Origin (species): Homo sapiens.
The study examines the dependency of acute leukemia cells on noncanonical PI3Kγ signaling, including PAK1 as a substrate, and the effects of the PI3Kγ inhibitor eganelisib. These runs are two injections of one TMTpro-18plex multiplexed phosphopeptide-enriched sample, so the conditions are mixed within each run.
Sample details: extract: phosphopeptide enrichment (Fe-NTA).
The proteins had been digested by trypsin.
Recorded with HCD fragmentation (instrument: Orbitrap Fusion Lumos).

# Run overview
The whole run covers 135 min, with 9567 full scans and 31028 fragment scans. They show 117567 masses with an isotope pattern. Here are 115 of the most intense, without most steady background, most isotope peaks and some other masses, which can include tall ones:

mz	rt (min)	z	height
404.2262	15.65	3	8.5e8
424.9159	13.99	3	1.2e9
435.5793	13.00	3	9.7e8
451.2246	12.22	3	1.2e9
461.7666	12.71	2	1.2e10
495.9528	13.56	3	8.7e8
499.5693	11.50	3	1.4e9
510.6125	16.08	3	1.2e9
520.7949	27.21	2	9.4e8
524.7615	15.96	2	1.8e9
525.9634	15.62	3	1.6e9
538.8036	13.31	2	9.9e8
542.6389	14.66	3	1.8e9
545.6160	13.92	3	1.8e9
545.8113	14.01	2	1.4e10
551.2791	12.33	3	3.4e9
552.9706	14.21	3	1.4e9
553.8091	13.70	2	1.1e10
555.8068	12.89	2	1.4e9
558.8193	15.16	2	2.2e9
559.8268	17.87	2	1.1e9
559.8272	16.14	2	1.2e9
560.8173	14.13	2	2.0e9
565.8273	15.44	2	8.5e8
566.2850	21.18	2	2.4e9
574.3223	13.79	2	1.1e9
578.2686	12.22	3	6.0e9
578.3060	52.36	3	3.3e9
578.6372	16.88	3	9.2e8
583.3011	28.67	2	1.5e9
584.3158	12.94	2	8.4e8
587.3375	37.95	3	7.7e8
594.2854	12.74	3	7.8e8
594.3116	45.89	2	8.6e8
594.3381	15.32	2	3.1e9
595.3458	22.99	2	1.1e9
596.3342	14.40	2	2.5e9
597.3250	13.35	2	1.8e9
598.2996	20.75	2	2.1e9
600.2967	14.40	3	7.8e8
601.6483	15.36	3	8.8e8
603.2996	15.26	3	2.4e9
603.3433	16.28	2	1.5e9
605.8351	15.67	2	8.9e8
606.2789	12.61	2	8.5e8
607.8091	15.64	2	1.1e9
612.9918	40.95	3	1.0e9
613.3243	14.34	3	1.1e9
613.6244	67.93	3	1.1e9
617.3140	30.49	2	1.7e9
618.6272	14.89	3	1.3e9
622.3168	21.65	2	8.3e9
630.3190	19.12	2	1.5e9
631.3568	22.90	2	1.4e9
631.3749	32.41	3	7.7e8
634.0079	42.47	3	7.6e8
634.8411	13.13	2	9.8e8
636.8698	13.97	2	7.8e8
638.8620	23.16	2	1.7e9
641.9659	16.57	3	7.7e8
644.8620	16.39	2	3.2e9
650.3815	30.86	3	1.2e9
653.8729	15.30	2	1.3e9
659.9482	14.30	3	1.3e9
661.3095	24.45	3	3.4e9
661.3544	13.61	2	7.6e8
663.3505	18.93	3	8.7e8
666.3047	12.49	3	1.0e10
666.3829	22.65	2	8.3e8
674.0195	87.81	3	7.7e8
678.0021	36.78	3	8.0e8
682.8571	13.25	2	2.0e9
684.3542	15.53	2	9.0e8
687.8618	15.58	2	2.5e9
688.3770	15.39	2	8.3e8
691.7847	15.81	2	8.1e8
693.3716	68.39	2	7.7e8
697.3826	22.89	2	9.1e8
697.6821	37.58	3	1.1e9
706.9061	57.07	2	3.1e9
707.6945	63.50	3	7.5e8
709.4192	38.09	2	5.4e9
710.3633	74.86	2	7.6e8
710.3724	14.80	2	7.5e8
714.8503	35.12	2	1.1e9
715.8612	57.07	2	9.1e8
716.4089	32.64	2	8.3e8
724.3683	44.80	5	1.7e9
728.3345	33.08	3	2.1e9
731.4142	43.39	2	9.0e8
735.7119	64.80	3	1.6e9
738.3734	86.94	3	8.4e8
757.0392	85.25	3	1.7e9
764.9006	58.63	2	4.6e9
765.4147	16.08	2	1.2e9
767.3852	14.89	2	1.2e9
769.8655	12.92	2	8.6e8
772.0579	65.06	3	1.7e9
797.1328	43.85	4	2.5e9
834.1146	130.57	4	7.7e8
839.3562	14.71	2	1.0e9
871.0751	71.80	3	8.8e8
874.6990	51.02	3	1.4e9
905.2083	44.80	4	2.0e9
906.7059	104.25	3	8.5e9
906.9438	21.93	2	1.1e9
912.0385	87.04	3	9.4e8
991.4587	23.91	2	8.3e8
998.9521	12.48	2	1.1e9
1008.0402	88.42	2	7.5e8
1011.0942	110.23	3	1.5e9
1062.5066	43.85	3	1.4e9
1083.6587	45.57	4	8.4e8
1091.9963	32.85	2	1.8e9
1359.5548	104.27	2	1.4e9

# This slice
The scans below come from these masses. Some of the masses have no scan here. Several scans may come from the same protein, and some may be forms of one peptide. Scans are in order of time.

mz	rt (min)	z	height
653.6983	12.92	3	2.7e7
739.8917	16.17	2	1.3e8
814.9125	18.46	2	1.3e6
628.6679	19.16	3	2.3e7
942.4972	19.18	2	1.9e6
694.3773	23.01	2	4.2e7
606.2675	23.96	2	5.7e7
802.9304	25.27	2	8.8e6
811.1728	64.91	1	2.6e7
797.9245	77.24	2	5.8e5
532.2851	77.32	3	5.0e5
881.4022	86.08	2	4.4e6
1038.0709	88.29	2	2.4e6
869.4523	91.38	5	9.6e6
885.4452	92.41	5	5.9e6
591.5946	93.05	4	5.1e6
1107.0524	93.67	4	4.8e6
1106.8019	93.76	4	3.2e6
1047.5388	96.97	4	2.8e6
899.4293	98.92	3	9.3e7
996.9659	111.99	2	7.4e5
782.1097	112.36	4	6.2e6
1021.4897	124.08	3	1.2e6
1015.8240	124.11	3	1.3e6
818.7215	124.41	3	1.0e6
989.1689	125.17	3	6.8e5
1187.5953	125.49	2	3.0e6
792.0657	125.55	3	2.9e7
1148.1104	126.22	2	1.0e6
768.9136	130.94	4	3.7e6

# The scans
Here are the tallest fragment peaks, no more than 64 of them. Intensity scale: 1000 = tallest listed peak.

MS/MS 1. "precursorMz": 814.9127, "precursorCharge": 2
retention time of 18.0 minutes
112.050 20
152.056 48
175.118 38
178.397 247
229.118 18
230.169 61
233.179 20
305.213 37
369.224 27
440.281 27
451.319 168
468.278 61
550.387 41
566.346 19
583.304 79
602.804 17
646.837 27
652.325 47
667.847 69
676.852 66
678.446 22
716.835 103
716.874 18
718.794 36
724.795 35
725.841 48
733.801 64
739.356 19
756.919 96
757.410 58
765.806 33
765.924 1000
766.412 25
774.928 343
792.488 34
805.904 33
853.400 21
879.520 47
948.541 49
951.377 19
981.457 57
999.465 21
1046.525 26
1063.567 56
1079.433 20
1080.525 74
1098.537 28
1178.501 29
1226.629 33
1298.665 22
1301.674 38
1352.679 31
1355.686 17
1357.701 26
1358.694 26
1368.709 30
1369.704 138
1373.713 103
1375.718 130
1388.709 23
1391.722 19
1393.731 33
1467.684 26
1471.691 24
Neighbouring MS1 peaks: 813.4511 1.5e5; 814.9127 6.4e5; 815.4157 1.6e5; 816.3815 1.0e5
Hits: {"(+304.21)-YDS(+79.97)SNQVK(+304.21)": "very high, 98%"}
Protein: Methyl-CpG-binding domain protein 3 (MBD3, O95983)
Interpreted peaks: y1 = 451.319, y2 = 550.387, y3 = 678.446, y4 = 792.488, y5 = 879.520, y6 = 1046.525, b1 = 468.278, b2 = 583.304, b5 = 951.377, b6 = 1079.433, b7 = 1178.501, y6-H3PO4 = 948.541, y7-H3PO4 = 1063.567, b3-H3PO4 = 652.325, b4-H3PO4 = 739.356, b5-H3PO4 = 853.400, b6-H3PO4 = 981.457, b7-H3PO4 = 1080.525, a1 = 440.281, precursor-H3PO4 2+ = 765.924, precursor-H2O 2+ = 805.904, tag ion = 305.213

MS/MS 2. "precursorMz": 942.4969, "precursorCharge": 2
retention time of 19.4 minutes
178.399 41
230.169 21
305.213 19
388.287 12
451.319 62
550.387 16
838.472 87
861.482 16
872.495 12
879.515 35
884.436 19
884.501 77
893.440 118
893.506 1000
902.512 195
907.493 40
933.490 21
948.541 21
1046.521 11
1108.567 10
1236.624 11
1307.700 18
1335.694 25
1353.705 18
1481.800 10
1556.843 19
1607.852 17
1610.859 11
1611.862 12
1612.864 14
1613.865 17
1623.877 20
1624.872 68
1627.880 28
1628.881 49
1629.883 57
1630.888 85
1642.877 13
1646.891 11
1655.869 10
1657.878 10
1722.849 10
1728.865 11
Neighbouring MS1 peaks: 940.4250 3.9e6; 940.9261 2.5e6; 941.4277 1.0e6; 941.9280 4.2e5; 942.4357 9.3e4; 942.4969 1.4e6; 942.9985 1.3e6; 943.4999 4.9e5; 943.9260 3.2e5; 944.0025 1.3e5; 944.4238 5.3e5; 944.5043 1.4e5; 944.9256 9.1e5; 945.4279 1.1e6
Against scan 1, the neutral mass is about 255.17 Da heavier. The peaks in common include scan 1's y1, y2, y5 and y6. Shifted by that mass: scan 1's b2 to 838.472 (b4 here).
Hits: {"(+304.21)-VRYDS(+79.97)SNQVK(+304.21)": "high, 95%"}
Protein: Methyl-CpG-binding domain protein 3 (MBD3, O95983)
Interpreted peaks: y1 = 451.319, y2 = 550.387, y5 = 879.515, y6 = 1046.521, b4 = 838.472, y6-H3PO4 = 948.541, b5-H3PO4 = 907.493, b7-H3PO4 = 1108.567, b8-H3PO4 = 1236.624, b9-H3PO4 = 1335.694, precursor-H3PO4 2+ = 893.506, precursor-H2O 2+ = 933.490, tag ion = 305.213

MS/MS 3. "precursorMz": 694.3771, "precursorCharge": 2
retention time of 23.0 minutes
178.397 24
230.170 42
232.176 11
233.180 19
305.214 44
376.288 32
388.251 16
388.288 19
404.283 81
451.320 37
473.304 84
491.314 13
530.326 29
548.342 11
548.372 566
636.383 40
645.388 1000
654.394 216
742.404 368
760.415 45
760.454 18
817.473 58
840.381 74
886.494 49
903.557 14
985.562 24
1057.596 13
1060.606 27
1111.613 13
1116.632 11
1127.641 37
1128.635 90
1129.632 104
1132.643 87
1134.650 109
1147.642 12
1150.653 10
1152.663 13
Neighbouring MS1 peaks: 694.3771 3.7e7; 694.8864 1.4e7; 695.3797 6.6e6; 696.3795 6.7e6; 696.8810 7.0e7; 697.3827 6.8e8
Hits: {"(+304.21)-VS(+79.97)GPDPK(+304.21)": "very high, 99%"}
Protein: Ubiquitin-like modifier-activating enzyme 1 (UBA1, P22314)
Interpreted peaks: y1 = 451.320, y2 = 548.372, y4 = 760.454, y5 = 817.473, b1 = 404.283, b5 = 840.381, y6-H3PO4 = 886.494, b2-H3PO4 = 473.304, b3-H3PO4 = 530.326, b5-H3PO4 = 742.404, a1 = 376.288, precursor-H3PO4 2+ = 645.388, tag ion = 305.214

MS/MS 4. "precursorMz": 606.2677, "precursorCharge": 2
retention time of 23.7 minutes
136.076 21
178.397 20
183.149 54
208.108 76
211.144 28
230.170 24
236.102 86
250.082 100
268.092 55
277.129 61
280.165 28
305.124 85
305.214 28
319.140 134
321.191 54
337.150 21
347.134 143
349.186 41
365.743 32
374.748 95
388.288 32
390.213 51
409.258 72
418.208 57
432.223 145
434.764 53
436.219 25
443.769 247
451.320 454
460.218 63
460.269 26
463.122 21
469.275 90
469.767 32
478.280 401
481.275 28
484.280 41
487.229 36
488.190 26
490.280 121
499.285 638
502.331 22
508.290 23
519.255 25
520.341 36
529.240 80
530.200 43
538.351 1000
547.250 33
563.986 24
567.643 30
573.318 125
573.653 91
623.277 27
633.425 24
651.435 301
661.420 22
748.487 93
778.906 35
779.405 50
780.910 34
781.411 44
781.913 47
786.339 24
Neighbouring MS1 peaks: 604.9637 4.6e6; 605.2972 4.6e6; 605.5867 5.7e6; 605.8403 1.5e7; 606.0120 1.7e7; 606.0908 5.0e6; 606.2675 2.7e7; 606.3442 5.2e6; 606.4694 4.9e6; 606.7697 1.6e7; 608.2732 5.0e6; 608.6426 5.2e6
Hits: {"(+42.01)-SS(+79.97)S(+79.97)PLSK(+304.21)": "moderate, 70%", "(+42.01)-S(+79.97)SS(+79.97)PLSK(+304.21)": "very low, 25%"}
The site of the modification is ambiguous.
Protein: Ubiquitin-like modifier-activating enzyme 1 (UBA1, P22314) (or a close relative)
Interpreted peaks for the first candidate: y1 = 451.320, y2 = 538.351, y3 = 651.435, y4 = 748.487, y4 2+ = 374.748, y2-H2O = 520.341, y3-H2O = 633.425, y4-H2O 2+ = 365.743, y5-H3PO4 2+ = 409.258, b4-H3PO4 = 463.122, tag ion = 305.214

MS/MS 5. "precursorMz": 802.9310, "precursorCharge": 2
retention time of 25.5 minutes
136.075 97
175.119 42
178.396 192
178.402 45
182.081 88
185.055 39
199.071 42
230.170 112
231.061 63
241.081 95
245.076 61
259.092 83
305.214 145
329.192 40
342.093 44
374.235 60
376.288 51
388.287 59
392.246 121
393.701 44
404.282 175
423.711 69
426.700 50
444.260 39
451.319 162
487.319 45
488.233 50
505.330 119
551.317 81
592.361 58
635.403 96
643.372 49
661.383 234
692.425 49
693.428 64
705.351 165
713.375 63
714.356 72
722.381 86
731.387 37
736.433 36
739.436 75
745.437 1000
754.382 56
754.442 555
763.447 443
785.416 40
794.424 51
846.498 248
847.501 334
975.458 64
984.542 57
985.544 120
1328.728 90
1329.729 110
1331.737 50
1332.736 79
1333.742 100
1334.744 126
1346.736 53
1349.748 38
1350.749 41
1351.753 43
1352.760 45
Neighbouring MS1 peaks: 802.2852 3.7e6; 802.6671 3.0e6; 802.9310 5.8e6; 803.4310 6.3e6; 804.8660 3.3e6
Hits: {"(+304.21)-SLSS(+79.97)PGGPSK(+304.21)": "very high, 98%"}
Protein: Tether containing UBX domain for GLUT4 (ASPSCR1, Q9BZE9)
Interpreted peaks: y1 = 451.319, y3 = 635.403, y4 = 692.425, y6 = 846.498, b1 = 392.246, b2 = 505.330, b3 = 592.361, b2-H2O = 487.319, b4-H3PO4 = 661.383, tag ion = 305.214

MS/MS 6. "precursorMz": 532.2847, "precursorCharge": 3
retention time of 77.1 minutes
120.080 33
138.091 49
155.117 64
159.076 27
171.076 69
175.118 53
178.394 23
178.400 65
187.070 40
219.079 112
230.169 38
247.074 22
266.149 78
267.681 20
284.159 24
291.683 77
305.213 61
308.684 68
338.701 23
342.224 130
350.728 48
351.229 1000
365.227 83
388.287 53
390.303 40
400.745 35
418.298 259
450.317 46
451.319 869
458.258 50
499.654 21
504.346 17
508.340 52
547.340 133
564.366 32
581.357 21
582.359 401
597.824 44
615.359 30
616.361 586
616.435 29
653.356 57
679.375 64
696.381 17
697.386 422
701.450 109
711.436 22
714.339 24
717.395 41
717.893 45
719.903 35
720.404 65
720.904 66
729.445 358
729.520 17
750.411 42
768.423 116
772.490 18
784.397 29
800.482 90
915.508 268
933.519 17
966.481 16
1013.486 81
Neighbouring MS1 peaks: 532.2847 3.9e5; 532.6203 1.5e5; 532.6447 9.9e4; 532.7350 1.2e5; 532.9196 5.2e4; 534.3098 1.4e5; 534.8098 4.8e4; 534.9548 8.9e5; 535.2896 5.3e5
Hits: {"(+304.21)-LES(+79.97)IADMK(+304.21)": "very high, 99%"}
Protein: Vacuolar protein sorting-associated protein 45 (VPS45, Q9NRW7)
Interpreted peaks: y1 = 451.319, y2 = 582.359, y2 2+ = 291.683, y3 = 697.386, y4 = 768.423, b1 = 418.298, b2 = 547.340, b3 = 714.339, b6 = 1013.486, y3-H2O = 679.375, y4-H2O = 750.411, b3-H3PO4 = 616.361, b4-H3PO4 = 729.445, b5-H3PO4 = 800.482, b6-H3PO4 = 915.508, a1 = 390.303, int(AD-CO) = 159.076, int(AD) = 187.070, int(DM-CO) = 219.079, int(DM) = 247.074, tag ion = 305.213

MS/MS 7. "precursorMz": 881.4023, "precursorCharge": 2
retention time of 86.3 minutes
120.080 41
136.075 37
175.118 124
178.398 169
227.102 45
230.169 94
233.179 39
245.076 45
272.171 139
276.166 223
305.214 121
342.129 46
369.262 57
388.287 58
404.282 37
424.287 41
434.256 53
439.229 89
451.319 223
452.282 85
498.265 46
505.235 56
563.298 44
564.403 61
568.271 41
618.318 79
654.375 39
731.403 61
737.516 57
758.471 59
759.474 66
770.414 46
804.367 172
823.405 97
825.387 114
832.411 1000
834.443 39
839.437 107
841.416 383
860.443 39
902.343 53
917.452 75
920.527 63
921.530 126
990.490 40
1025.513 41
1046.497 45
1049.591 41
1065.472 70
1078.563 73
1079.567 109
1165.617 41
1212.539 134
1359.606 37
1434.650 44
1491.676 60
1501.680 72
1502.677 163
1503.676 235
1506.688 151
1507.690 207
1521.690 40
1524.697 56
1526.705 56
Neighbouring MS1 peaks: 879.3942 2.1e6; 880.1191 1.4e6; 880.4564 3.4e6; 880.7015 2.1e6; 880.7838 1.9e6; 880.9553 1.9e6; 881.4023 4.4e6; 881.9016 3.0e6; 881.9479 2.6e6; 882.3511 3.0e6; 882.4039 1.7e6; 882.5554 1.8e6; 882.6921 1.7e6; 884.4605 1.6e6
Hits: {"(+304.21)-FFGNS(+79.97)WAETYR": "very high, 99%"}
Protein: Aflatoxin B1 aldehyde reductase member 2 (AKR7A2, O43488)
Interpreted peaks: y1 = 175.118, y3 = 439.229, y4 = 568.271, y6 = 825.387, b1 = 452.282, b4 = 770.414, y9-H3PO4 = 1065.472, y10-H3PO4 = 1212.539, b5-H3PO4 = 839.437, b6-H3PO4 = 1025.513, a1 = 424.287, precursor-H3PO4 2+ = 832.411, imm. F = 120.080, imm. Y = 136.075, tag ion = 305.214

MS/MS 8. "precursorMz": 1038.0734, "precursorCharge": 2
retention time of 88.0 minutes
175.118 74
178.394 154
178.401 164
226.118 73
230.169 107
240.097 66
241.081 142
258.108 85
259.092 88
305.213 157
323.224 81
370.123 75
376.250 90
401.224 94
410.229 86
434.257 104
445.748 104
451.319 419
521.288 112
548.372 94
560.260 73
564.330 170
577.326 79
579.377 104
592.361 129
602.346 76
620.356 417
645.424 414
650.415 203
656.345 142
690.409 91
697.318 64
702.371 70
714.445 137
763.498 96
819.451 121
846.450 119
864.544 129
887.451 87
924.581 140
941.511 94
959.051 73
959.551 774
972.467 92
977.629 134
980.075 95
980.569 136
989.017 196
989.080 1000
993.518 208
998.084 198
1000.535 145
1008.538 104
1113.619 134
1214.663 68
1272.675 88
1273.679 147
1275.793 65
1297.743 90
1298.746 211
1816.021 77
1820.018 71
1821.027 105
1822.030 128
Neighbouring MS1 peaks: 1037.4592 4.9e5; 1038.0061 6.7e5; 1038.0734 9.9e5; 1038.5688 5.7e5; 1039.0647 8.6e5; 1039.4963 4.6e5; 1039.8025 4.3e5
Hits: {"(+304.21)-AS(+79.97)QEANLLTLAQK(+304.21)": "very high, 99%"}
Protein: Mitotic deacetylase-associated SANT domain protein (MIDEAS, Q6PJG2)
Interpreted peaks: y1 = 451.319, y2 = 579.377, y3 = 650.415, y4 = 763.498, y5 = 864.544, y6 = 977.629, y9 = 1275.793, b1 = 376.250, b4-H3PO4 = 702.371, b6-H3PO4 = 887.451, b7-H3PO4 = 1000.535, b8-H3PO4 = 1113.619, b9-H3PO4 = 1214.663, precursor-H3PO4 2+ = 989.080, tag ion = 305.213

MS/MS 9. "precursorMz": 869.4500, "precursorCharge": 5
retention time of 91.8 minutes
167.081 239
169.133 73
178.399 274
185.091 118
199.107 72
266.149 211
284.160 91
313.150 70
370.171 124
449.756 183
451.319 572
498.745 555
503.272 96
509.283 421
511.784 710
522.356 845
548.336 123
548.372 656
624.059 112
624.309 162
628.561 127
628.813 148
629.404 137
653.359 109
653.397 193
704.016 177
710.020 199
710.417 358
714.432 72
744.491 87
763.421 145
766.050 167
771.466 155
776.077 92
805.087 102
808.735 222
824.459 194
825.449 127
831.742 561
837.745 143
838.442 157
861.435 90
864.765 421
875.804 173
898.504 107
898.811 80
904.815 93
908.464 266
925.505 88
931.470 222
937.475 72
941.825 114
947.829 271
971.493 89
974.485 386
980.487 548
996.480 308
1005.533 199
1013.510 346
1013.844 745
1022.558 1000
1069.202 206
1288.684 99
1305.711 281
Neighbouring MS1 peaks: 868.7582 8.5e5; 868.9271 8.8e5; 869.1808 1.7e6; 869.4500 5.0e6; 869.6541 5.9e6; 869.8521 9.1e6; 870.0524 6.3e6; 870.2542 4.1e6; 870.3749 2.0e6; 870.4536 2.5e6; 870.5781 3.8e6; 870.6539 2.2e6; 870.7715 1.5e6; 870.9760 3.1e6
Hits: {"(+304.21)-RVS(+79.97)GPDPK(+304.21)PGSNC(+57.02)SPAQSVLSEVPSVPTNGMAK(+304.21)": "very high, 99%"}
Protein: Ubiquitin-like modifier-activating enzyme 1 (UBA1, P22314)
Interpreted peaks: y1 = 451.319, y2 = 522.356, y3 = 653.397, y4 = 710.417, y5 = 824.459, y6 = 925.505, y7 = 1022.558, y7 2+ = 511.784, y10 = 1305.711, y10 2+ = 653.359, b6 = 996.480, b6 2+ = 498.745, b8 2+ = 763.421, b8 3+ = 509.283, b14 3+ = 710.020, b16 3+ = 766.050, b17 3+ = 808.735, b18 3+ = 837.745, b20 3+ = 908.464, b21 3+ = 937.475, b22 3+ = 980.487, b23 3+ = 1013.510, y7-NH3 = 1005.533, y7-NH3 2+ = 503.272, y10-NH3 = 1288.684, b3-H3PO4 = 629.404, b6-H3PO4 = 898.504, b6-H3PO4 2+ = 449.756, b8-H3PO4 2+ = 714.432, int(SP-H2O) = 167.081, int(SP) = 185.091, int(PT) = 199.107, int(VPS-H2O) = 266.149, int(VPS) = 284.160, int(PTN) = 313.150, int(PTNG) = 370.171, int(PK(+304.21)PGS) = 771.466, b23 3+ M+1 = 1013.844

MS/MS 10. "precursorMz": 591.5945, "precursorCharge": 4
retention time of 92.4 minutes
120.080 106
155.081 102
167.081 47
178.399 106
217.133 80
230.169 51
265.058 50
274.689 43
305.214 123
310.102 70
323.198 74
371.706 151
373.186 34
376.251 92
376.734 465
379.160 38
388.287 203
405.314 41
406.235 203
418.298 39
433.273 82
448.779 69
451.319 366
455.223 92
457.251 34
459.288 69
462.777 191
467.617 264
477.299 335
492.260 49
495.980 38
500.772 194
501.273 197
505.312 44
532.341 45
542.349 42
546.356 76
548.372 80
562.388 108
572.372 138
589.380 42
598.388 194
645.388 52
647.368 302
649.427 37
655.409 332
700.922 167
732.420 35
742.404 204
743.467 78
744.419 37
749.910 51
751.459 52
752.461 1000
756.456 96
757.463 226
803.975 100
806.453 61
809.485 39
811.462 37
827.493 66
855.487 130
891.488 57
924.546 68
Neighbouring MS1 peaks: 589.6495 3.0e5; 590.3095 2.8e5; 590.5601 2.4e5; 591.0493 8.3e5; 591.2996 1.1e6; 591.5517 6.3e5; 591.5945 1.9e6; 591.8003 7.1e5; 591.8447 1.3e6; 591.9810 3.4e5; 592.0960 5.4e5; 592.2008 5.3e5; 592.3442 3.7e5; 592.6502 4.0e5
Hits: {"(+304.21)-ATLPS(+79.97)PDK(+304.21)LPGFK(+304.21)": "high, 95%"}
Protein: Ubiquitin-like modifier-activating enzyme 1 (UBA1, P22314)
Interpreted peaks: y1 = 451.319, y2 = 598.388, y3 = 655.409, y4 = 752.461, y4 2+ = 376.734, y5 2+ = 433.273, y6 2+ = 649.427, b1 = 376.251, b2 = 477.299, b8 2+ = 749.910, b9 2+ = 806.453, b2-H2O = 459.288, b3-H2O = 572.372, b5-H3PO4 = 756.456, b8-H3PO4 2+ = 700.922, b9-H3PO4 2+ = 757.463, a3 = 562.388, int(PG) = 155.081, int(PS(+79.97)) = 265.058, int(PDK(+304.21)) = 645.388, imm. F = 120.080, tag ion = 305.214

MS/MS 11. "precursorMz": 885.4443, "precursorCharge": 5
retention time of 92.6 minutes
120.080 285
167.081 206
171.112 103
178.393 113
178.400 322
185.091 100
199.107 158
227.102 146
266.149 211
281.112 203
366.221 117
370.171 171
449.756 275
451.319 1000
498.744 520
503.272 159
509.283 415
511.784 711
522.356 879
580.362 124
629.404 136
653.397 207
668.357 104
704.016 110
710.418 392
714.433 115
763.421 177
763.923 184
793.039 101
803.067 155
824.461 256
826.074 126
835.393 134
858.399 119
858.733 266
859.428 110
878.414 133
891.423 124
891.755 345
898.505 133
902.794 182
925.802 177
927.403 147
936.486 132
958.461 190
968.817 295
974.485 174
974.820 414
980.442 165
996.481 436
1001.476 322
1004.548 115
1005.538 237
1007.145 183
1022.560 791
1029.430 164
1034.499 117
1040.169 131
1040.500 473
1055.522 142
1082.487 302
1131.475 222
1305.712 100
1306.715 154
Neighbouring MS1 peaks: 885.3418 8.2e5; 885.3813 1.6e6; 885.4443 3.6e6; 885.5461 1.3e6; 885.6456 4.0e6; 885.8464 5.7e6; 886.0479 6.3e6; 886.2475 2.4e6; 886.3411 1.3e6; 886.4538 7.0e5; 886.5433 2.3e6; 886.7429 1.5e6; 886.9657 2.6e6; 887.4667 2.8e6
Relative to scan 9, the neutral mass is about 79.97 Da heavier. The peaks in common include that scan's y1, y2, y3, y4, y5, y7, y7 2+ and y10. Moved by the same mass, divided by the ion's charge: scan 9's b17 3+ to 835.393, b22 3+ to 1007.145, b23 3+ to 1040.169.
Hits: {"(+304.21)-RVS(+79.97)GPDPK(+304.21)PGSNC(+57.02)S(+79.97)PAQSVLSEVPSVPTNGMAK(+304.21)": "moderate, 65%", "(+304.21)-RVS(+79.97)GPDPK(+304.21)PGS(+79.97)NC(+57.02)SPAQSVLSEVPSVPTNGMAK(+304.21)": "very low, 15%", "something unlisted": "very low, 20%"}
The site of the modification is ambiguous.
Protein: Ubiquitin-like modifier-activating enzyme 1 (UBA1, P22314)
Interpreted peaks for the first candidate: y1 = 451.319, y2 = 522.356, y3 = 653.397, y4 = 710.418, y5 = 824.461, y7 = 1022.560, y7 2+ = 511.784, y10 = 1305.712, b6 = 996.481, b6 2+ = 498.744, b8 2+ = 763.421, b8 3+ = 509.283, b17 3+ = 835.393, b22 3+ = 1007.145, b23 3+ = 1040.169, y7-H2O = 1004.548, y7-NH3 = 1005.538, y7-NH3 2+ = 503.272, b3-H3PO4 = 629.404, b6-H3PO4 = 898.505, b6-H3PO4 2+ = 449.756, b8-H3PO4 2+ = 714.433, b14-H3PO4 2+ = 1055.522, int(PS-H2O) = 167.081, int(PT-CO) = 171.112, int(PS) = 185.091, int(PT) = 199.107, int(PTNG) = 370.171, b8 2+ M+1 = 763.923, b23 3+ M+1 = 1040.500, y10 M+1 = 1306.715

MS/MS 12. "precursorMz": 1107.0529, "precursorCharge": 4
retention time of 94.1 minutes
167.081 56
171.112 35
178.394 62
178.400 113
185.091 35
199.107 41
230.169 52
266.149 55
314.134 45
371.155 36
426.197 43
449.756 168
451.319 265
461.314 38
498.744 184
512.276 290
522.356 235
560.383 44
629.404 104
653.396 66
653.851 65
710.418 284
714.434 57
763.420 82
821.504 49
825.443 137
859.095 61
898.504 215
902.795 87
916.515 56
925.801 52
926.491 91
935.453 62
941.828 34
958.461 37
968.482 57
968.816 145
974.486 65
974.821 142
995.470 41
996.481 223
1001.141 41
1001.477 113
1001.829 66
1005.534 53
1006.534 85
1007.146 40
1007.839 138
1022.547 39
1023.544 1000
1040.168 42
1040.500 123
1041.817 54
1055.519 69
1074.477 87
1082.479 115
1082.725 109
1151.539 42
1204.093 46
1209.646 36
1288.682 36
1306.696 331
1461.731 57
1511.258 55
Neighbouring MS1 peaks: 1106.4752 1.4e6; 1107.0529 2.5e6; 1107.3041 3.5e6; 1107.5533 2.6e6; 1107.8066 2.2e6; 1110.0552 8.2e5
Hits: {"(+304.21)-RVS(+79.97)GPDPK(+304.21)PGS(+79.97)NC(+57.02)SPAQSVLSEVPSVPTN(+0.98)GMAK(+304.21) at M+1": "high, 90%"}
Protein: Ubiquitin-like modifier-activating enzyme 1 (UBA1, P22314)
Interpreted peaks: y1 = 451.319, y2 = 522.356, y3 = 653.396, y4 = 710.418, y5 = 825.443, y6 = 926.491, y7 = 1023.544, y7 2+ = 512.276, y9 = 1209.646, y10 = 1306.696, y10 2+ = 653.851, b1 = 461.314, b2 = 560.383, b6 = 996.481, b6 2+ = 498.744, b8 2+ = 763.420, b22 3+ = 1007.146, b23 3+ = 1040.168, y7-H2O = 1005.534, y10-H2O = 1288.682, b3-H3PO4 = 629.404, b6-H3PO4 = 898.504, b6-H3PO4 2+ = 449.756, b8-H3PO4 2+ = 714.434, b14-H3PO4 2+ = 1055.519, a6 = 968.482, int(SP-H2O) = 167.081, int(PT-CO) = 171.112, int(SP) = 185.091, int(PT) = 199.107, int(PTN(+0.98)) = 314.134, int(PTN(+0.98)G) = 371.155, y7-H2O M+1 = 1006.534, b23 3+ M+1 = 1040.500

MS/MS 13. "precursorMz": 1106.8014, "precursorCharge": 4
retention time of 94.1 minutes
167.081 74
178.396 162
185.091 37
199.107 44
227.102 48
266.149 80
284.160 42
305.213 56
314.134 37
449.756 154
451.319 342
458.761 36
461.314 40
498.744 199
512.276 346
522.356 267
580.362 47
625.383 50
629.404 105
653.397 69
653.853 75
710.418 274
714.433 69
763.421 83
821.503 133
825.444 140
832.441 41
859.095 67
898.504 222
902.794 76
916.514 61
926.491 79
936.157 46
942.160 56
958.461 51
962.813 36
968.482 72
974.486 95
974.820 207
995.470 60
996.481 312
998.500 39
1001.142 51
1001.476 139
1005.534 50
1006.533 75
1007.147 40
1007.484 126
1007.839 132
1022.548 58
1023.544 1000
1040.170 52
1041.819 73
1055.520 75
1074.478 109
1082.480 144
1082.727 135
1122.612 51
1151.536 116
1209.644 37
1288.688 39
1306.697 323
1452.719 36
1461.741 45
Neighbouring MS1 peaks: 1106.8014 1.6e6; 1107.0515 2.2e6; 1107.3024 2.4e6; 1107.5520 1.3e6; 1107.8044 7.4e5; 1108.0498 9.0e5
Relative to scan 9, this peptide measures about 80.96 Da heavier. Shared peaks include scan 9's b6, b6 2+, b8 2+, y1, y2, y3 and y4.
Hits: {"(+304.21)-RVS(+79.97)GPDPK(+304.21)PGSNC(+57.02)S(+79.97)PAQSVLSEVPSVPTN(+0.98)GMAK(+304.21)": "high, 90%"}
Protein: Ubiquitin-like modifier-activating enzyme 1 (UBA1, P22314)
Interpreted peaks: y1 = 451.319, y2 = 522.356, y3 = 653.397, y4 = 710.418, y5 = 825.444, y6 = 926.491, y7 = 1023.544, y7 2+ = 512.276, y8 = 1122.612, y9 = 1209.644, y10 = 1306.697, y10 2+ = 653.853, b1 = 461.314, b6 = 996.481, b6 2+ = 498.744, b8 2+ = 763.421, b22 3+ = 1007.147, b23 3+ = 1040.170, y7-H2O = 1005.534, y10-H2O = 1288.688, b3-H3PO4 = 629.404, b6-H3PO4 = 898.504, b6-H3PO4 2+ = 449.756, b8-H3PO4 2+ = 714.433, b14-H3PO4 2+ = 1055.520, a6 = 968.482, int(PS-H2O) = 167.081, int(PS) = 185.091, int(PT) = 199.107, int(VPS-H2O) = 266.149, int(VPS) = 284.160, int(PTN(+0.98)) = 314.134, tag ion = 305.213, b22 3+ M+1 = 1007.484

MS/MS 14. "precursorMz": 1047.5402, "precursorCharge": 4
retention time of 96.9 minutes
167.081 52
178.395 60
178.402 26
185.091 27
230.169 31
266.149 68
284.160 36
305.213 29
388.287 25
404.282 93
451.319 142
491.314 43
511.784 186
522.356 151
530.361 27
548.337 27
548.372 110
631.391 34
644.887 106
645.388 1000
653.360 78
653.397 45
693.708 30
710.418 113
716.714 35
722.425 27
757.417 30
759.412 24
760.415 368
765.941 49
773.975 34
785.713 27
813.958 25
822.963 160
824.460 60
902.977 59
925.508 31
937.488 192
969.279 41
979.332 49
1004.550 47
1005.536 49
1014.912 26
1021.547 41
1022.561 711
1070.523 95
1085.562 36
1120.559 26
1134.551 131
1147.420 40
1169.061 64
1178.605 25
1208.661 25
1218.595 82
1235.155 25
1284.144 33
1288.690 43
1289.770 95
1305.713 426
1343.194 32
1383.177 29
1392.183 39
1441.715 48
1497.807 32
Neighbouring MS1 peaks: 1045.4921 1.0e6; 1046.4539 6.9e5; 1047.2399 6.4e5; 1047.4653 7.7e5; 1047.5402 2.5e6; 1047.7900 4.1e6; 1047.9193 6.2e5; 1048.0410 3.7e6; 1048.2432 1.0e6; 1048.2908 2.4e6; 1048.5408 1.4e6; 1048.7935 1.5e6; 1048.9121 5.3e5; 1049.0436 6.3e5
Compared with scan 9, this peptide measures about 156.08 Da lighter. The peaks in common include that scan's y3, y4, y5, y6, y7, y7 2+, y10 and y10 2+.
Hits: {"(+304.21)-VSGPDPK(+304.21)PGSNC(+57.02)S(+79.97)PAQSVLSEVPSVPTNGMAK(+304.21)": "very high, 99%"}
Protein: Ubiquitin-like modifier-activating enzyme 1 (UBA1, P22314)
Interpreted peaks: y1 = 451.319, y2 = 522.356, y3 = 653.397, y4 = 710.418, y5 = 824.460, y6 = 925.508, y7 = 1022.561, y7 2+ = 511.784, y9 = 1208.661, y10 = 1305.713, y10 2+ = 653.360, b1 = 404.282, b2 = 491.314, b3 = 548.337, b4 = 645.388, b5 = 760.415, b7 = 1289.770, b9 2+ = 722.425, b10 2+ = 765.941, b11 2+ = 822.963, b12 2+ = 902.977, b15 2+ = 1070.523, b16 2+ = 1134.551, b19 2+ = 1284.144, b21 2+ = 1392.183, b22 2+ = 1441.715, y7-H2O = 1004.550, y7-NH3 = 1005.536, y10-NH3 = 1288.690, b11-H2O 2+ = 813.958, b13-H3PO4 2+ = 937.488, b16-H3PO4 2+ = 1085.562, b17-H2O 2+ = 1169.061, b18-H3PO4 2+ = 1178.605, b18-H2O 2+ = 1218.595, b19-H3PO4 2+ = 1235.155, b21-H3PO4 2+ = 1343.194, b21-H2O 2+ = 1383.177, int(PS-H2O) = 167.081, int(PS) = 185.091, int(VPS-H2O) = 266.149, int(VPS) = 284.160, int(PK(+304.21)) = 530.361, tag ion = 305.213

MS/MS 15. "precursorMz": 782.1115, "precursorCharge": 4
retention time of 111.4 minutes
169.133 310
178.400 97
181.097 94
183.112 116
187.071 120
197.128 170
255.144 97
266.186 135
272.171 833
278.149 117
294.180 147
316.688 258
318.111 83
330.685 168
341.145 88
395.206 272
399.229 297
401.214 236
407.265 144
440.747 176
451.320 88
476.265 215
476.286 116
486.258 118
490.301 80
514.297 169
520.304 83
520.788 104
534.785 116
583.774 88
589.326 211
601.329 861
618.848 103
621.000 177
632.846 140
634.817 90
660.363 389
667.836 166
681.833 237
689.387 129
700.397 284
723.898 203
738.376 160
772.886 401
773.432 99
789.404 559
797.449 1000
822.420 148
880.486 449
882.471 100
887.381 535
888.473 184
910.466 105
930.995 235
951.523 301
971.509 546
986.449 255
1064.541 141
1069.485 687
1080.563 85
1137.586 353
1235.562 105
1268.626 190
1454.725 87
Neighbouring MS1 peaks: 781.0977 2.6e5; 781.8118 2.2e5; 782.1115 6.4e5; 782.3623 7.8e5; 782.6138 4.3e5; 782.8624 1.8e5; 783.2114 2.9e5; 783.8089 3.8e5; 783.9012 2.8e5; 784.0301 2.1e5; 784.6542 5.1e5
Hits: {"(+304.21)-TNS(+79.97)AEVT(+79.97)PPVLSVMGEAT(+79.97)PVSIEPR": "high, 90%", "(+304.21)-T(+79.97)NSAEVT(+79.97)PPVLSVMGEAT(+79.97)PVSIEPR": "very low, 5%"}
The site of the modification is ambiguous.
Protein: Mitotic deacetylase-associated SANT domain protein (MIDEAS, Q6PJG2)
Interpreted peaks for the first candidate: y2 = 272.171, y3 = 401.214, y4 = 514.297, y5 = 601.329, y6 = 700.397, y7 = 797.449, y7 2+ = 399.229, y11 = 1235.562, b2 = 520.304, b5 = 887.381, b6 = 986.449, y2-NH3 = 255.144, y8-H3PO4 = 880.486, y8-H3PO4 2+ = 440.747, y9-H3PO4 = 951.523, y9-H3PO4 2+ = 476.265, y10-H3PO4 = 1080.563, y11-H3PO4 = 1137.586, y12-H3PO4 = 1268.626, y12-H3PO4 2+ = 634.817, y14-H3PO4 = 1454.725, y17-H3PO4 2+ = 882.471, y18-H3PO4 2+ = 930.995, b3-H3PO4 = 589.326, b4-H3PO4 = 660.363, b5-H3PO4 = 789.404, b6-H3PO4 = 888.473, b7-H3PO4 = 1069.485, int(PV-CO) = 169.133, int(GE) = 187.071, int(PV) = 197.128, int(PPV) = 294.180, int(MGE) = 318.111, int(PPVL) = 407.265

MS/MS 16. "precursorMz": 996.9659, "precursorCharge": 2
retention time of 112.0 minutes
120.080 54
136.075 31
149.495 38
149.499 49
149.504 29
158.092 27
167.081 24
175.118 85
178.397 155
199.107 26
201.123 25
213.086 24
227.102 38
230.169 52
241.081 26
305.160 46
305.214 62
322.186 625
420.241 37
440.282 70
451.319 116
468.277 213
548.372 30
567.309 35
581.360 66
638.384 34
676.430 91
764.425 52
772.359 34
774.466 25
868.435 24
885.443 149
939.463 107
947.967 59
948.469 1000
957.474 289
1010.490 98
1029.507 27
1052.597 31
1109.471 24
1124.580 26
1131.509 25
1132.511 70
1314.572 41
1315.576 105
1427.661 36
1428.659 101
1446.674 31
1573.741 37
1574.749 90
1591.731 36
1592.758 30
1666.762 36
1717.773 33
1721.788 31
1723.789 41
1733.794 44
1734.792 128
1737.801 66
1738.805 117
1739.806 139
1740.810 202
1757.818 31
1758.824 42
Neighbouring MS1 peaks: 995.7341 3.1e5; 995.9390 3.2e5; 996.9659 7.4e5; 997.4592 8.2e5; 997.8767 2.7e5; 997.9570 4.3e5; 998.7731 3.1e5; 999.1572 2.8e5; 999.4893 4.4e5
Hits: {"(+304.21)-YLGGS(+79.97)MDLSTFDFR": "high, 90%"}
Protein: Methyl-CpG-binding domain protein 3 (MBD3, O95983)
Interpreted peaks: y1 = 175.118, y2 = 322.186, y6 = 772.359, y7 = 885.443, y9 = 1131.509, b1 = 468.277, b2 = 581.360, b3 = 638.384, y1-NH3 = 158.092, y2-NH3 = 305.160, y12-H3PO4 = 1314.572, y13-H3PO4 = 1427.661, b5-H3PO4 = 764.425, b7-H3PO4 = 1010.490, b12-H3PO4 = 1573.741, a1 = 440.282, precursor-H3PO4 2+ = 947.967, imm. F = 120.080, imm. Y = 136.075, tag ion = 305.214

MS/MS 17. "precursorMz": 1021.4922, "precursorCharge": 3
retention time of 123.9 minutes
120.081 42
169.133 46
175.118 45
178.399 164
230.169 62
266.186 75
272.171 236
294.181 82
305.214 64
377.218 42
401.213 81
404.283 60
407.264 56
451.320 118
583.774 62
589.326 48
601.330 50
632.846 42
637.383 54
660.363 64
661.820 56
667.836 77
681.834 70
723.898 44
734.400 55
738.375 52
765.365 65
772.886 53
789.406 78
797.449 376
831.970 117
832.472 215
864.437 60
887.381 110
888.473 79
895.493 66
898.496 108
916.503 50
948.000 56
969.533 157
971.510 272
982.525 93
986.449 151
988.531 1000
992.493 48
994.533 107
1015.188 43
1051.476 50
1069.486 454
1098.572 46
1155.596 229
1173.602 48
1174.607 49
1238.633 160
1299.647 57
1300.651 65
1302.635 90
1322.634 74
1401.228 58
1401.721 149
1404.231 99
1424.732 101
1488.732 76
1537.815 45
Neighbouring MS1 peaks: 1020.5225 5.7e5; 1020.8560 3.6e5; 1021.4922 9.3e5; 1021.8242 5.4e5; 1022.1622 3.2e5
Hits: {"(+304.21)-TNS(+79.97)AEVT(+79.97)PPVLSVM(+15.99)GEATPVSIEPR at M+1": "moderate, 65%", "(+304.21)-T(+79.97)NSAEVT(+79.97)PPVLSVM(+15.99)GEATPVSIEPR at M+1": "very low, 35%"}
The site of the modification is ambiguous.
Protein: Mitotic deacetylase-associated SANT domain protein (MIDEAS, Q6PJG2)
Interpreted peaks for the first candidate: y1 = 175.118, y2 = 272.171, y3 = 401.213, y5 = 601.330, y7 = 797.449, y8 = 898.496, y9 = 969.533, y10 = 1098.572, y11 = 1155.596, y12 = 1302.635, y14 = 1488.732, y18 2+ = 948.000, b5 = 887.381, b6 = 986.449, y12-CH4SO = 1238.633, y14-CH4SO = 1424.732, y15-CH4SO = 1537.815, b3-H3PO4 = 589.326, b4-H3PO4 = 660.363, b5-H3PO4 = 789.406, b6-H3PO4 = 888.473, b7-H3PO4 = 1069.486, int(PPV) = 294.181, int(PPVL) = 407.264, tag ion = 305.214

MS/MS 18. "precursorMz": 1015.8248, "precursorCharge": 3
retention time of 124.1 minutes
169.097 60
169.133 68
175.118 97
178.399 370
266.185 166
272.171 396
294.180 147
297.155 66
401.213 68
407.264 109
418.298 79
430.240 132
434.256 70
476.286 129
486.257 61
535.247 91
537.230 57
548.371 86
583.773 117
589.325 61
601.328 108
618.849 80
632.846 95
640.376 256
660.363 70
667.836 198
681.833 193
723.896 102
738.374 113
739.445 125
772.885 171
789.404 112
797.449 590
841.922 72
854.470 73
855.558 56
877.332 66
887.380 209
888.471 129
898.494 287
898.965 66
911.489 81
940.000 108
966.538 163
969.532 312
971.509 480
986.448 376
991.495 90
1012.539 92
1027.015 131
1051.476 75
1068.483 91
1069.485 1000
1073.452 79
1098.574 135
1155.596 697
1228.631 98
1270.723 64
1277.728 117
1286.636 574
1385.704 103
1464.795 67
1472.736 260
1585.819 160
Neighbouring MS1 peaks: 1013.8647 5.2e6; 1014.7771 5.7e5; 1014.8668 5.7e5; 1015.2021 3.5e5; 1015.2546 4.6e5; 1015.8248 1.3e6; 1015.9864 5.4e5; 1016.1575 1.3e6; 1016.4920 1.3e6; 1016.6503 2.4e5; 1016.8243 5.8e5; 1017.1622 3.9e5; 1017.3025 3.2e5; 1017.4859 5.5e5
Compared with scan 15, this peptide measures about 79.96 Da lighter. Recurring here: scan 15's b5, b6, y2, y3, y5 and y7. Moved by the same mass: that scan's y11 to 1155.596.
Hits: {"(+304.21)-TNS(+79.97)AEVT(+79.97)PPVLSVMGEATPVSIEPR": "low, 55%", "(+304.21)-T(+79.97)NSAEVT(+79.97)PPVLSVMGEATPVSIEPR": "low, 45%"}
The site of the modification is ambiguous.
Protein: Mitotic deacetylase-associated SANT domain protein (MIDEAS, Q6PJG2)
Interpreted peaks for the first candidate: y1 = 175.118, y2 = 272.171, y3 = 401.213, y5 = 601.328, y7 = 797.449, y8 = 898.494, y9 = 969.532, y10 = 1098.574, y11 = 1155.596, y12 = 1286.636, y13 = 1385.704, y14 = 1472.736, y15 = 1585.819, y18 2+ = 940.000, b5 = 887.380, b6 = 986.448, b3-H3PO4 = 589.325, b4-H3PO4 = 660.363, b5-H3PO4 = 789.404, b6-H3PO4 = 888.471, b7-H3PO4 = 1069.485, int(PPV) = 294.180, int(PPVL) = 407.264

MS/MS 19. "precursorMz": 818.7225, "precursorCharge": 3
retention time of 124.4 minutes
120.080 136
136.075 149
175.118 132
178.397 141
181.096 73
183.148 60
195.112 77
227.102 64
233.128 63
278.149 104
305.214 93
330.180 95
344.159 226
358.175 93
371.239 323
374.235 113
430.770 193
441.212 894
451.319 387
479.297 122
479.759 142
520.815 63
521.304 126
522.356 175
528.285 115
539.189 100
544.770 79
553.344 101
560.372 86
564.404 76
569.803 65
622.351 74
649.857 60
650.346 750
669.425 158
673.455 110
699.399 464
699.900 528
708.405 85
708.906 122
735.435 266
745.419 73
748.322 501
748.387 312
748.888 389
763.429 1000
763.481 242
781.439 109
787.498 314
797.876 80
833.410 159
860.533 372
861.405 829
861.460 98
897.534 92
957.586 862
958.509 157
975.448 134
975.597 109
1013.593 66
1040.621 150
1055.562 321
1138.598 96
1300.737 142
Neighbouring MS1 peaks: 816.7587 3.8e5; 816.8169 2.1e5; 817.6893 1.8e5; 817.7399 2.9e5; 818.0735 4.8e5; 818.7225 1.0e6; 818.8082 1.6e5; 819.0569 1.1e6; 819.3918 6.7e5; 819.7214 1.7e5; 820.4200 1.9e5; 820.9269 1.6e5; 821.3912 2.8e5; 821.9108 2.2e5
Hits: {"(+304.21)-S(+79.97)FELPPYT(+79.97)PPPILS(+79.97)PVR": "very high, 99%"}
Protein: Mitotic deacetylase-associated SANT domain protein (MIDEAS, Q6PJG2)
Interpreted peaks: y1 = 175.118, y3 = 371.239, y7 = 861.460, y8 = 958.509, y8 2+ = 479.759, y9 = 1055.562, y9 2+ = 528.285, b3 = 748.322, b4 = 861.405, y5-H3PO4 = 553.344, y7-H3PO4 = 763.481, y8-H3PO4 = 860.533, y8-H3PO4 2+ = 430.770, y9-H3PO4 = 957.586, y9-H3PO4 2+ = 479.297, y10-H3PO4 = 1138.598, y10-H3PO4 2+ = 569.803, y13-H3PO4 2+ = 748.387, b2-H3PO4 = 521.304, b3-H3PO4 = 650.346, b4-H3PO4 = 763.429, a4 = 833.410, int(PP) = 195.112, int(PPY) = 358.175, int(PPYT(+79.97)) = 539.189, imm. F = 120.080, imm. Y = 136.075, tag ion = 305.214, y13-H3PO4 2+ M+1 = 748.888

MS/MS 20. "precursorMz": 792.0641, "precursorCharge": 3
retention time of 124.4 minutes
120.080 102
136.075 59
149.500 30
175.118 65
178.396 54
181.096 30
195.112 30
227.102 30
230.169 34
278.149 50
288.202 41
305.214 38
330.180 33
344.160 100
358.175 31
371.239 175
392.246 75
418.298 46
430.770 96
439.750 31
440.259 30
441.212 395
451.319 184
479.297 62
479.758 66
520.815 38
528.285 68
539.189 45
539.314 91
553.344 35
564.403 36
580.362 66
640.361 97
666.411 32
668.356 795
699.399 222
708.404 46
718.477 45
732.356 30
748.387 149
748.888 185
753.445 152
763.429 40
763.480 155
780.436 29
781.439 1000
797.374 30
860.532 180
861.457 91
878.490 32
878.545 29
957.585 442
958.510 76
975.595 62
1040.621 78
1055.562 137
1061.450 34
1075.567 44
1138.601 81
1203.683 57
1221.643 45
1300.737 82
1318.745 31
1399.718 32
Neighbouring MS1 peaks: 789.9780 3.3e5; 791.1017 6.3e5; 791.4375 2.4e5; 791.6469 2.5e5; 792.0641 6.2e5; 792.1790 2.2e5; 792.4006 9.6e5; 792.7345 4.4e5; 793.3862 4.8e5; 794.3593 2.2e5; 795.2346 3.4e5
Against scan 19, the neutral mass is about 79.98 Da lighter. Shared peaks include that scan's y1, y3, y7, y8, y8 2+, y9 and y9 2+. Shifted by that mass: that scan's b3 to 668.356, b4 to 781.439.
Hits: {"(+304.21)-SFELPPYT(+79.97)PPPILS(+79.97)PVR": "very high, 99%"}
Protein: Mitotic deacetylase-associated SANT domain protein (MIDEAS, Q6PJG2)
Interpreted peaks: y1 = 175.118, y3 = 371.239, y7 = 861.457, y8 = 958.510, y8 2+ = 479.758, y9 = 1055.562, y9 2+ = 528.285, y13 2+ = 797.374, b1 = 392.246, b2 = 539.314, b3 = 668.356, b4 = 781.439, b5 = 878.490, b7 = 1138.601, y4-H3PO4 = 440.259, y5-H3PO4 = 553.344, y7-H3PO4 = 763.480, y8-H3PO4 = 860.532, y8-H3PO4 2+ = 430.770, y9-H3PO4 = 957.585, y9-H3PO4 2+ = 479.297, y13-H3PO4 2+ = 748.387, b4-H2O = 763.429, b8-H3PO4 = 1221.643, a3 = 640.361, a4 = 753.445, int(PP) = 195.112, int(PPY) = 358.175, int(PPYT(+79.97)) = 539.189, imm. F = 120.080, imm. Y = 136.075, tag ion = 305.214, y13-H3PO4 2+ M+1 = 748.888

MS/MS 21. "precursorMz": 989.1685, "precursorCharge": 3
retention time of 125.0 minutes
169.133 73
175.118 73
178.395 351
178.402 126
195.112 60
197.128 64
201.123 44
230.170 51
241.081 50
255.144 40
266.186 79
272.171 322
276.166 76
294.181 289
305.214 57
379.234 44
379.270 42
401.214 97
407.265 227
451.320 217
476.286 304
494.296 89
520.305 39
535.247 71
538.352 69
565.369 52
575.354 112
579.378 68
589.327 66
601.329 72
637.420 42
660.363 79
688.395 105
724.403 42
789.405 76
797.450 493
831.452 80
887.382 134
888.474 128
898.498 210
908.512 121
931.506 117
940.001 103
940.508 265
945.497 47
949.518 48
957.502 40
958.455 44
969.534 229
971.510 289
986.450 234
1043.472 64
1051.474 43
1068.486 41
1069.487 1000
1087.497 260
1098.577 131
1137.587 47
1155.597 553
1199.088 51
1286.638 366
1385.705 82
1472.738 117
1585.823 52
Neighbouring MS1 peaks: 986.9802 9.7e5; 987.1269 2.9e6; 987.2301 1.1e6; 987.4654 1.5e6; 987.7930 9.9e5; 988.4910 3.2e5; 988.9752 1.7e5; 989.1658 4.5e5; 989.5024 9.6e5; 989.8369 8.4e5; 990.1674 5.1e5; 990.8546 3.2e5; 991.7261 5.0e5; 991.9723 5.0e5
Relative to scan 15, the neutral mass is about 159.93 Da lighter. Shared peaks include that scan's b2, b5, b6, y2, y3, y5 and y7.
Hits: {"(+304.21)-TNS(+79.97)AEVTPPVLSVMGEATPVSIEPR": "high, 95%"}
Protein: Mitotic deacetylase-associated SANT domain protein (MIDEAS, Q6PJG2)
Interpreted peaks: y1 = 175.118, y2 = 272.171, y3 = 401.214, y5 = 601.329, y7 = 797.450, y8 = 898.498, y9 = 969.534, y10 = 1098.577, y11 = 1155.597, y12 = 1286.638, y13 = 1385.705, y14 = 1472.738, y15 = 1585.823, y18 2+ = 940.001, b2 = 520.305, b5 = 887.382, b6 = 986.450, b7 = 1087.497, y2-NH3 = 255.144, y11-H2O = 1137.587, b3-H3PO4 = 589.327, b4-H3PO4 = 660.363, b5-H3PO4 = 789.405, b6-H3PO4 = 888.474, b7-H2O = 1069.487, a6 = 958.455, int(PV-CO) = 169.133, int(PP) = 195.112, int(PV) = 197.128, int(VT) = 201.123, int(PPV) = 294.181, int(PPVL) = 407.265, int(PPVLS) = 494.296, tag ion = 305.214

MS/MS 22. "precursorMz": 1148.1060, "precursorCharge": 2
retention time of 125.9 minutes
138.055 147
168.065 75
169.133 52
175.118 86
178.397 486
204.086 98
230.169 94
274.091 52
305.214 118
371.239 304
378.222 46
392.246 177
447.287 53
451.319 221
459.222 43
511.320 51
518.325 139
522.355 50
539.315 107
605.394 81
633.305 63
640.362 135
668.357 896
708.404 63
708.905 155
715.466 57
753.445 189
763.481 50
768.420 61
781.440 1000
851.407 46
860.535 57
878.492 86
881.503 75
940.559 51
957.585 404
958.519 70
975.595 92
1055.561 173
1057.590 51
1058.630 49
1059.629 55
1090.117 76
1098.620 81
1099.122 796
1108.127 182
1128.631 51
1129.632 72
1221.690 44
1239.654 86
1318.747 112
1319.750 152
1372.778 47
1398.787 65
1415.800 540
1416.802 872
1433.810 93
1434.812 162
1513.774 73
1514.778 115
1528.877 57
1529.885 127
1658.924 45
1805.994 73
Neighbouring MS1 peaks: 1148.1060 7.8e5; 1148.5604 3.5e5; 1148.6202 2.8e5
Hits: {"(+304.21)-SFELPPYTPPPILS(+79.97)PVR at M+1": "high, 90%"}
Protein: Mitotic deacetylase-associated SANT domain protein (MIDEAS, Q6PJG2)
Interpreted peaks: y1 = 175.118, y3 = 371.239, y8 = 958.519, y9 = 1055.561, y13 = 1513.774, b1 = 392.246, b2 = 539.315, b3 = 668.357, b4 = 781.440, b5 = 878.492, b8 = 1239.654, y5-H2O = 633.305, y7-H3PO4 = 763.481, y8-H3PO4 = 860.535, y9-H3PO4 = 957.585, y10-H3PO4 = 1058.630, y11-H3PO4 = 1221.690, y12-H3PO4 = 1318.747, y13-H3PO4 = 1415.800, y13-H3PO4 2+ = 708.404, y14-H3PO4 = 1528.877, a2 = 511.320, a3 = 640.362, a4 = 753.445, precursor-H3PO4 2+ = 1098.620, int(PPYT) = 459.222, tag ion = 305.214, y13-H3PO4 2+ M+1 = 708.905, y10-H3PO4 M+1 = 1059.629, precursor-H3PO4 2+ M+1 = 1099.122, y12-H3PO4 M+1 = 1319.750, y13-H3PO4 M+1 = 1416.802, y13 M+1 = 1514.778, y14-H3PO4 M+1 = 1529.885

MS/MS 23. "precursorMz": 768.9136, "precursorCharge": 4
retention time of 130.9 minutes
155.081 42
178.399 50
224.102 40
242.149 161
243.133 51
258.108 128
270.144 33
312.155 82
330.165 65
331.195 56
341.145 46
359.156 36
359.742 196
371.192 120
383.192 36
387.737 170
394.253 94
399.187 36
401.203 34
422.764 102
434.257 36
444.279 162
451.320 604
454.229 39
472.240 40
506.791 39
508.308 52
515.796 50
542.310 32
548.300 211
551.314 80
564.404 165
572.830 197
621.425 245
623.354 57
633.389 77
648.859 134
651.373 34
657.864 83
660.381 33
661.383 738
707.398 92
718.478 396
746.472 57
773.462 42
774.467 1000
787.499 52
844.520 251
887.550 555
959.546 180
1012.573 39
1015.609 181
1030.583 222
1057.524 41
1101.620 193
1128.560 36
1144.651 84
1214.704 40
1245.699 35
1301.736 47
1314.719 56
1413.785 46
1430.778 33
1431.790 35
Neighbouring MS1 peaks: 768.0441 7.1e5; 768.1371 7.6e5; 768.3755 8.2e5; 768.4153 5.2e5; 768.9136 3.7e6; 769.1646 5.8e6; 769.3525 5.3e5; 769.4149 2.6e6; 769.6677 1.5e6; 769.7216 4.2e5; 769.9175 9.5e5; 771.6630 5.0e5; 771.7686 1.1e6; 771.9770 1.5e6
Hits: {"(+304.21)-ENLILQETSVIESLAADGS(+79.97)PGLK(+304.21)": "very high, 99%"}
Protein: Nonsense-mediated mRNA decay factor SMG7 (SMG7, Q92540)
Interpreted peaks: y1 = 451.320, y2 = 564.404, y3 = 621.425, y4 = 718.478, y4 2+ = 359.742, y7 = 1057.524, y8 = 1128.560, b1 = 434.257, b2 = 548.300, b3 = 661.383, b4 = 774.467, b5 = 887.550, b6 = 1015.609, b7 = 1144.651, b8 = 1245.699, b10 = 1431.790, y5-H3PO4 = 787.499, y5-H3PO4 2+ = 394.253, y6-H3PO4 = 844.520, y6-H3PO4 2+ = 422.764, y7-H3PO4 = 959.546, y8-H3PO4 = 1030.583, y8-H3PO4 2+ = 515.796, y9-H3PO4 = 1101.620, y9-H3PO4 2+ = 551.314, y10-H3PO4 = 1214.704, y11-H3PO4 = 1301.736, y11-H3PO4 2+ = 651.373, y12-H3PO4 = 1430.778, b9-H2O = 1314.719, b10-H2O = 1413.785, a3 = 633.389, a4 = 746.472, int(PG) = 155.081, int(LQ) = 242.149, int(IE) = 243.133, int(QE) = 258.108, int(IES-H2O) = 312.155, int(IES) = 330.165, int(QET-H2O) = 341.145, int(QET) = 359.156, int(LQE) = 371.192, int(ESLA) = 401.203, int(LQET) = 472.240

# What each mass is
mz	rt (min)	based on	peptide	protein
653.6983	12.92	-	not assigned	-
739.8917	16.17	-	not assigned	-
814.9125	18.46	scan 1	(+304.21)-YDS(+79.97)SNQVK(+304.21)	MBD3
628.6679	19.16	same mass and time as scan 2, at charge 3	(+304.21)-VRYDS(+79.97)SNQVK(+304.21)	MBD3
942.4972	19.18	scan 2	(+304.21)-VRYDS(+79.97)SNQVK(+304.21)	MBD3
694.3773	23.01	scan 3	(+304.21)-VS(+79.97)GPDPK(+304.21)	UBA1
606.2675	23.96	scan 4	(+42.01)-SS(+79.97)S(+79.97)PLSK(+304.21) (site uncertain)	UBA1 (or a close relative)
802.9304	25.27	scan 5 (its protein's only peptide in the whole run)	(+304.21)-SLSS(+79.97)PGGPSK(+304.21)	ASPSCR1 (rests on one peptide)
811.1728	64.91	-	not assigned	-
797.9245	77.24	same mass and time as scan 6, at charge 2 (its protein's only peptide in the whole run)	(+304.21)-LES(+79.97)IADMK(+304.21)	VPS45 (rests on one peptide)
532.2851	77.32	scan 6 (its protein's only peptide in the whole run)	(+304.21)-LES(+79.97)IADMK(+304.21)	VPS45 (rests on one peptide)
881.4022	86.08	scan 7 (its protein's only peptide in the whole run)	(+304.21)-FFGNS(+79.97)WAETYR	AKR7A2 (rests on one peptide)
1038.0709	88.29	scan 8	(+304.21)-AS(+79.97)QEANLLTLAQK(+304.21)	MIDEAS
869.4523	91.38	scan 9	(+304.21)-RVS(+79.97)GPDPK(+304.21)PGSNC(+57.02)SPAQSVLSEVPSVPTNGMAK(+304.21)	UBA1
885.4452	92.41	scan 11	(+304.21)-RVS(+79.97)GPDPK(+304.21)PGSNC(+57.02)S(+79.97)PAQSVLSEVPSVPTNGMAK(+304.21) (site uncertain)	UBA1
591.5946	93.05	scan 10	(+304.21)-ATLPS(+79.97)PDK(+304.21)LPGFK(+304.21)	UBA1
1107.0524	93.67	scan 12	(+304.21)-RVS(+79.97)GPDPK(+304.21)PGS(+79.97)NC(+57.02)SPAQSVLSEVPSVPTN(+0.98)GMAK(+304.21) at M+1	UBA1
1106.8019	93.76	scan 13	(+304.21)-RVS(+79.97)GPDPK(+304.21)PGSNC(+57.02)S(+79.97)PAQSVLSEVPSVPTN(+0.98)GMAK(+304.21)	UBA1
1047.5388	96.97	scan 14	(+304.21)-VSGPDPK(+304.21)PGSNC(+57.02)S(+79.97)PAQSVLSEVPSVPTNGMAK(+304.21)	UBA1
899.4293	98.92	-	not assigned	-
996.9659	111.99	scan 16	(+304.21)-YLGGS(+79.97)MDLSTFDFR	MBD3
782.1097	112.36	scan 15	(+304.21)-TNS(+79.97)AEVT(+79.97)PPVLSVMGEAT(+79.97)PVSIEPR (site uncertain)	MIDEAS
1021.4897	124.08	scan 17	(+304.21)-TNS(+79.97)AEVT(+79.97)PPVLSVM(+15.99)GEATPVSIEPR at M+1 (site uncertain)	MIDEAS
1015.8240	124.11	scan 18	(+304.21)-TNS(+79.97)AEVT(+79.97)PPVLSVMGEATPVSIEPR (site uncertain)	MIDEAS
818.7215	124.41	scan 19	(+304.21)-S(+79.97)FELPPYT(+79.97)PPPILS(+79.97)PVR	MIDEAS
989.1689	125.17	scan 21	(+304.21)-TNS(+79.97)AEVTPPVLSVMGEATPVSIEPR	MIDEAS
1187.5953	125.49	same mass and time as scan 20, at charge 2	(+304.21)-SFELPPYT(+79.97)PPPILS(+79.97)PVR	MIDEAS
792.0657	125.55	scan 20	(+304.21)-SFELPPYT(+79.97)PPPILS(+79.97)PVR	MIDEAS
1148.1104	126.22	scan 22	(+304.21)-SFELPPYTPPPILS(+79.97)PVR at M+1	MIDEAS
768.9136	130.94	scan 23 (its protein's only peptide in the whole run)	(+304.21)-ENLILQETSVIESLAADGS(+79.97)PGLK(+304.21)	SMG7 (rests on one peptide)

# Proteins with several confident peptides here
- Scans 1, 2 and 16: 3 peptides of Methyl-CpG-binding domain protein 3 (MBD3, O95983). These scans cover residues 52-65 and 81-90 of its 291 residues.
- Scans 3, 4, 9, 10, 11, 12, 13 and 14: 5 peptides of Ubiquitin-like modifier-activating enzyme 1 (UBA1, P22314). These scans cover residues 2-8, 11-43 and 831-843 of its 1058 residues. 1 of the peptides could also come from a close relative.
- Scans 8, 15, 17, 18, 19, 20, 21 and 22: 3 peptides of Mitotic deacetylase-associated SANT domain protein (MIDEAS, Q6PJG2). These scans cover residues 460-472, 648-664 and 698-722 of its 1045 residues.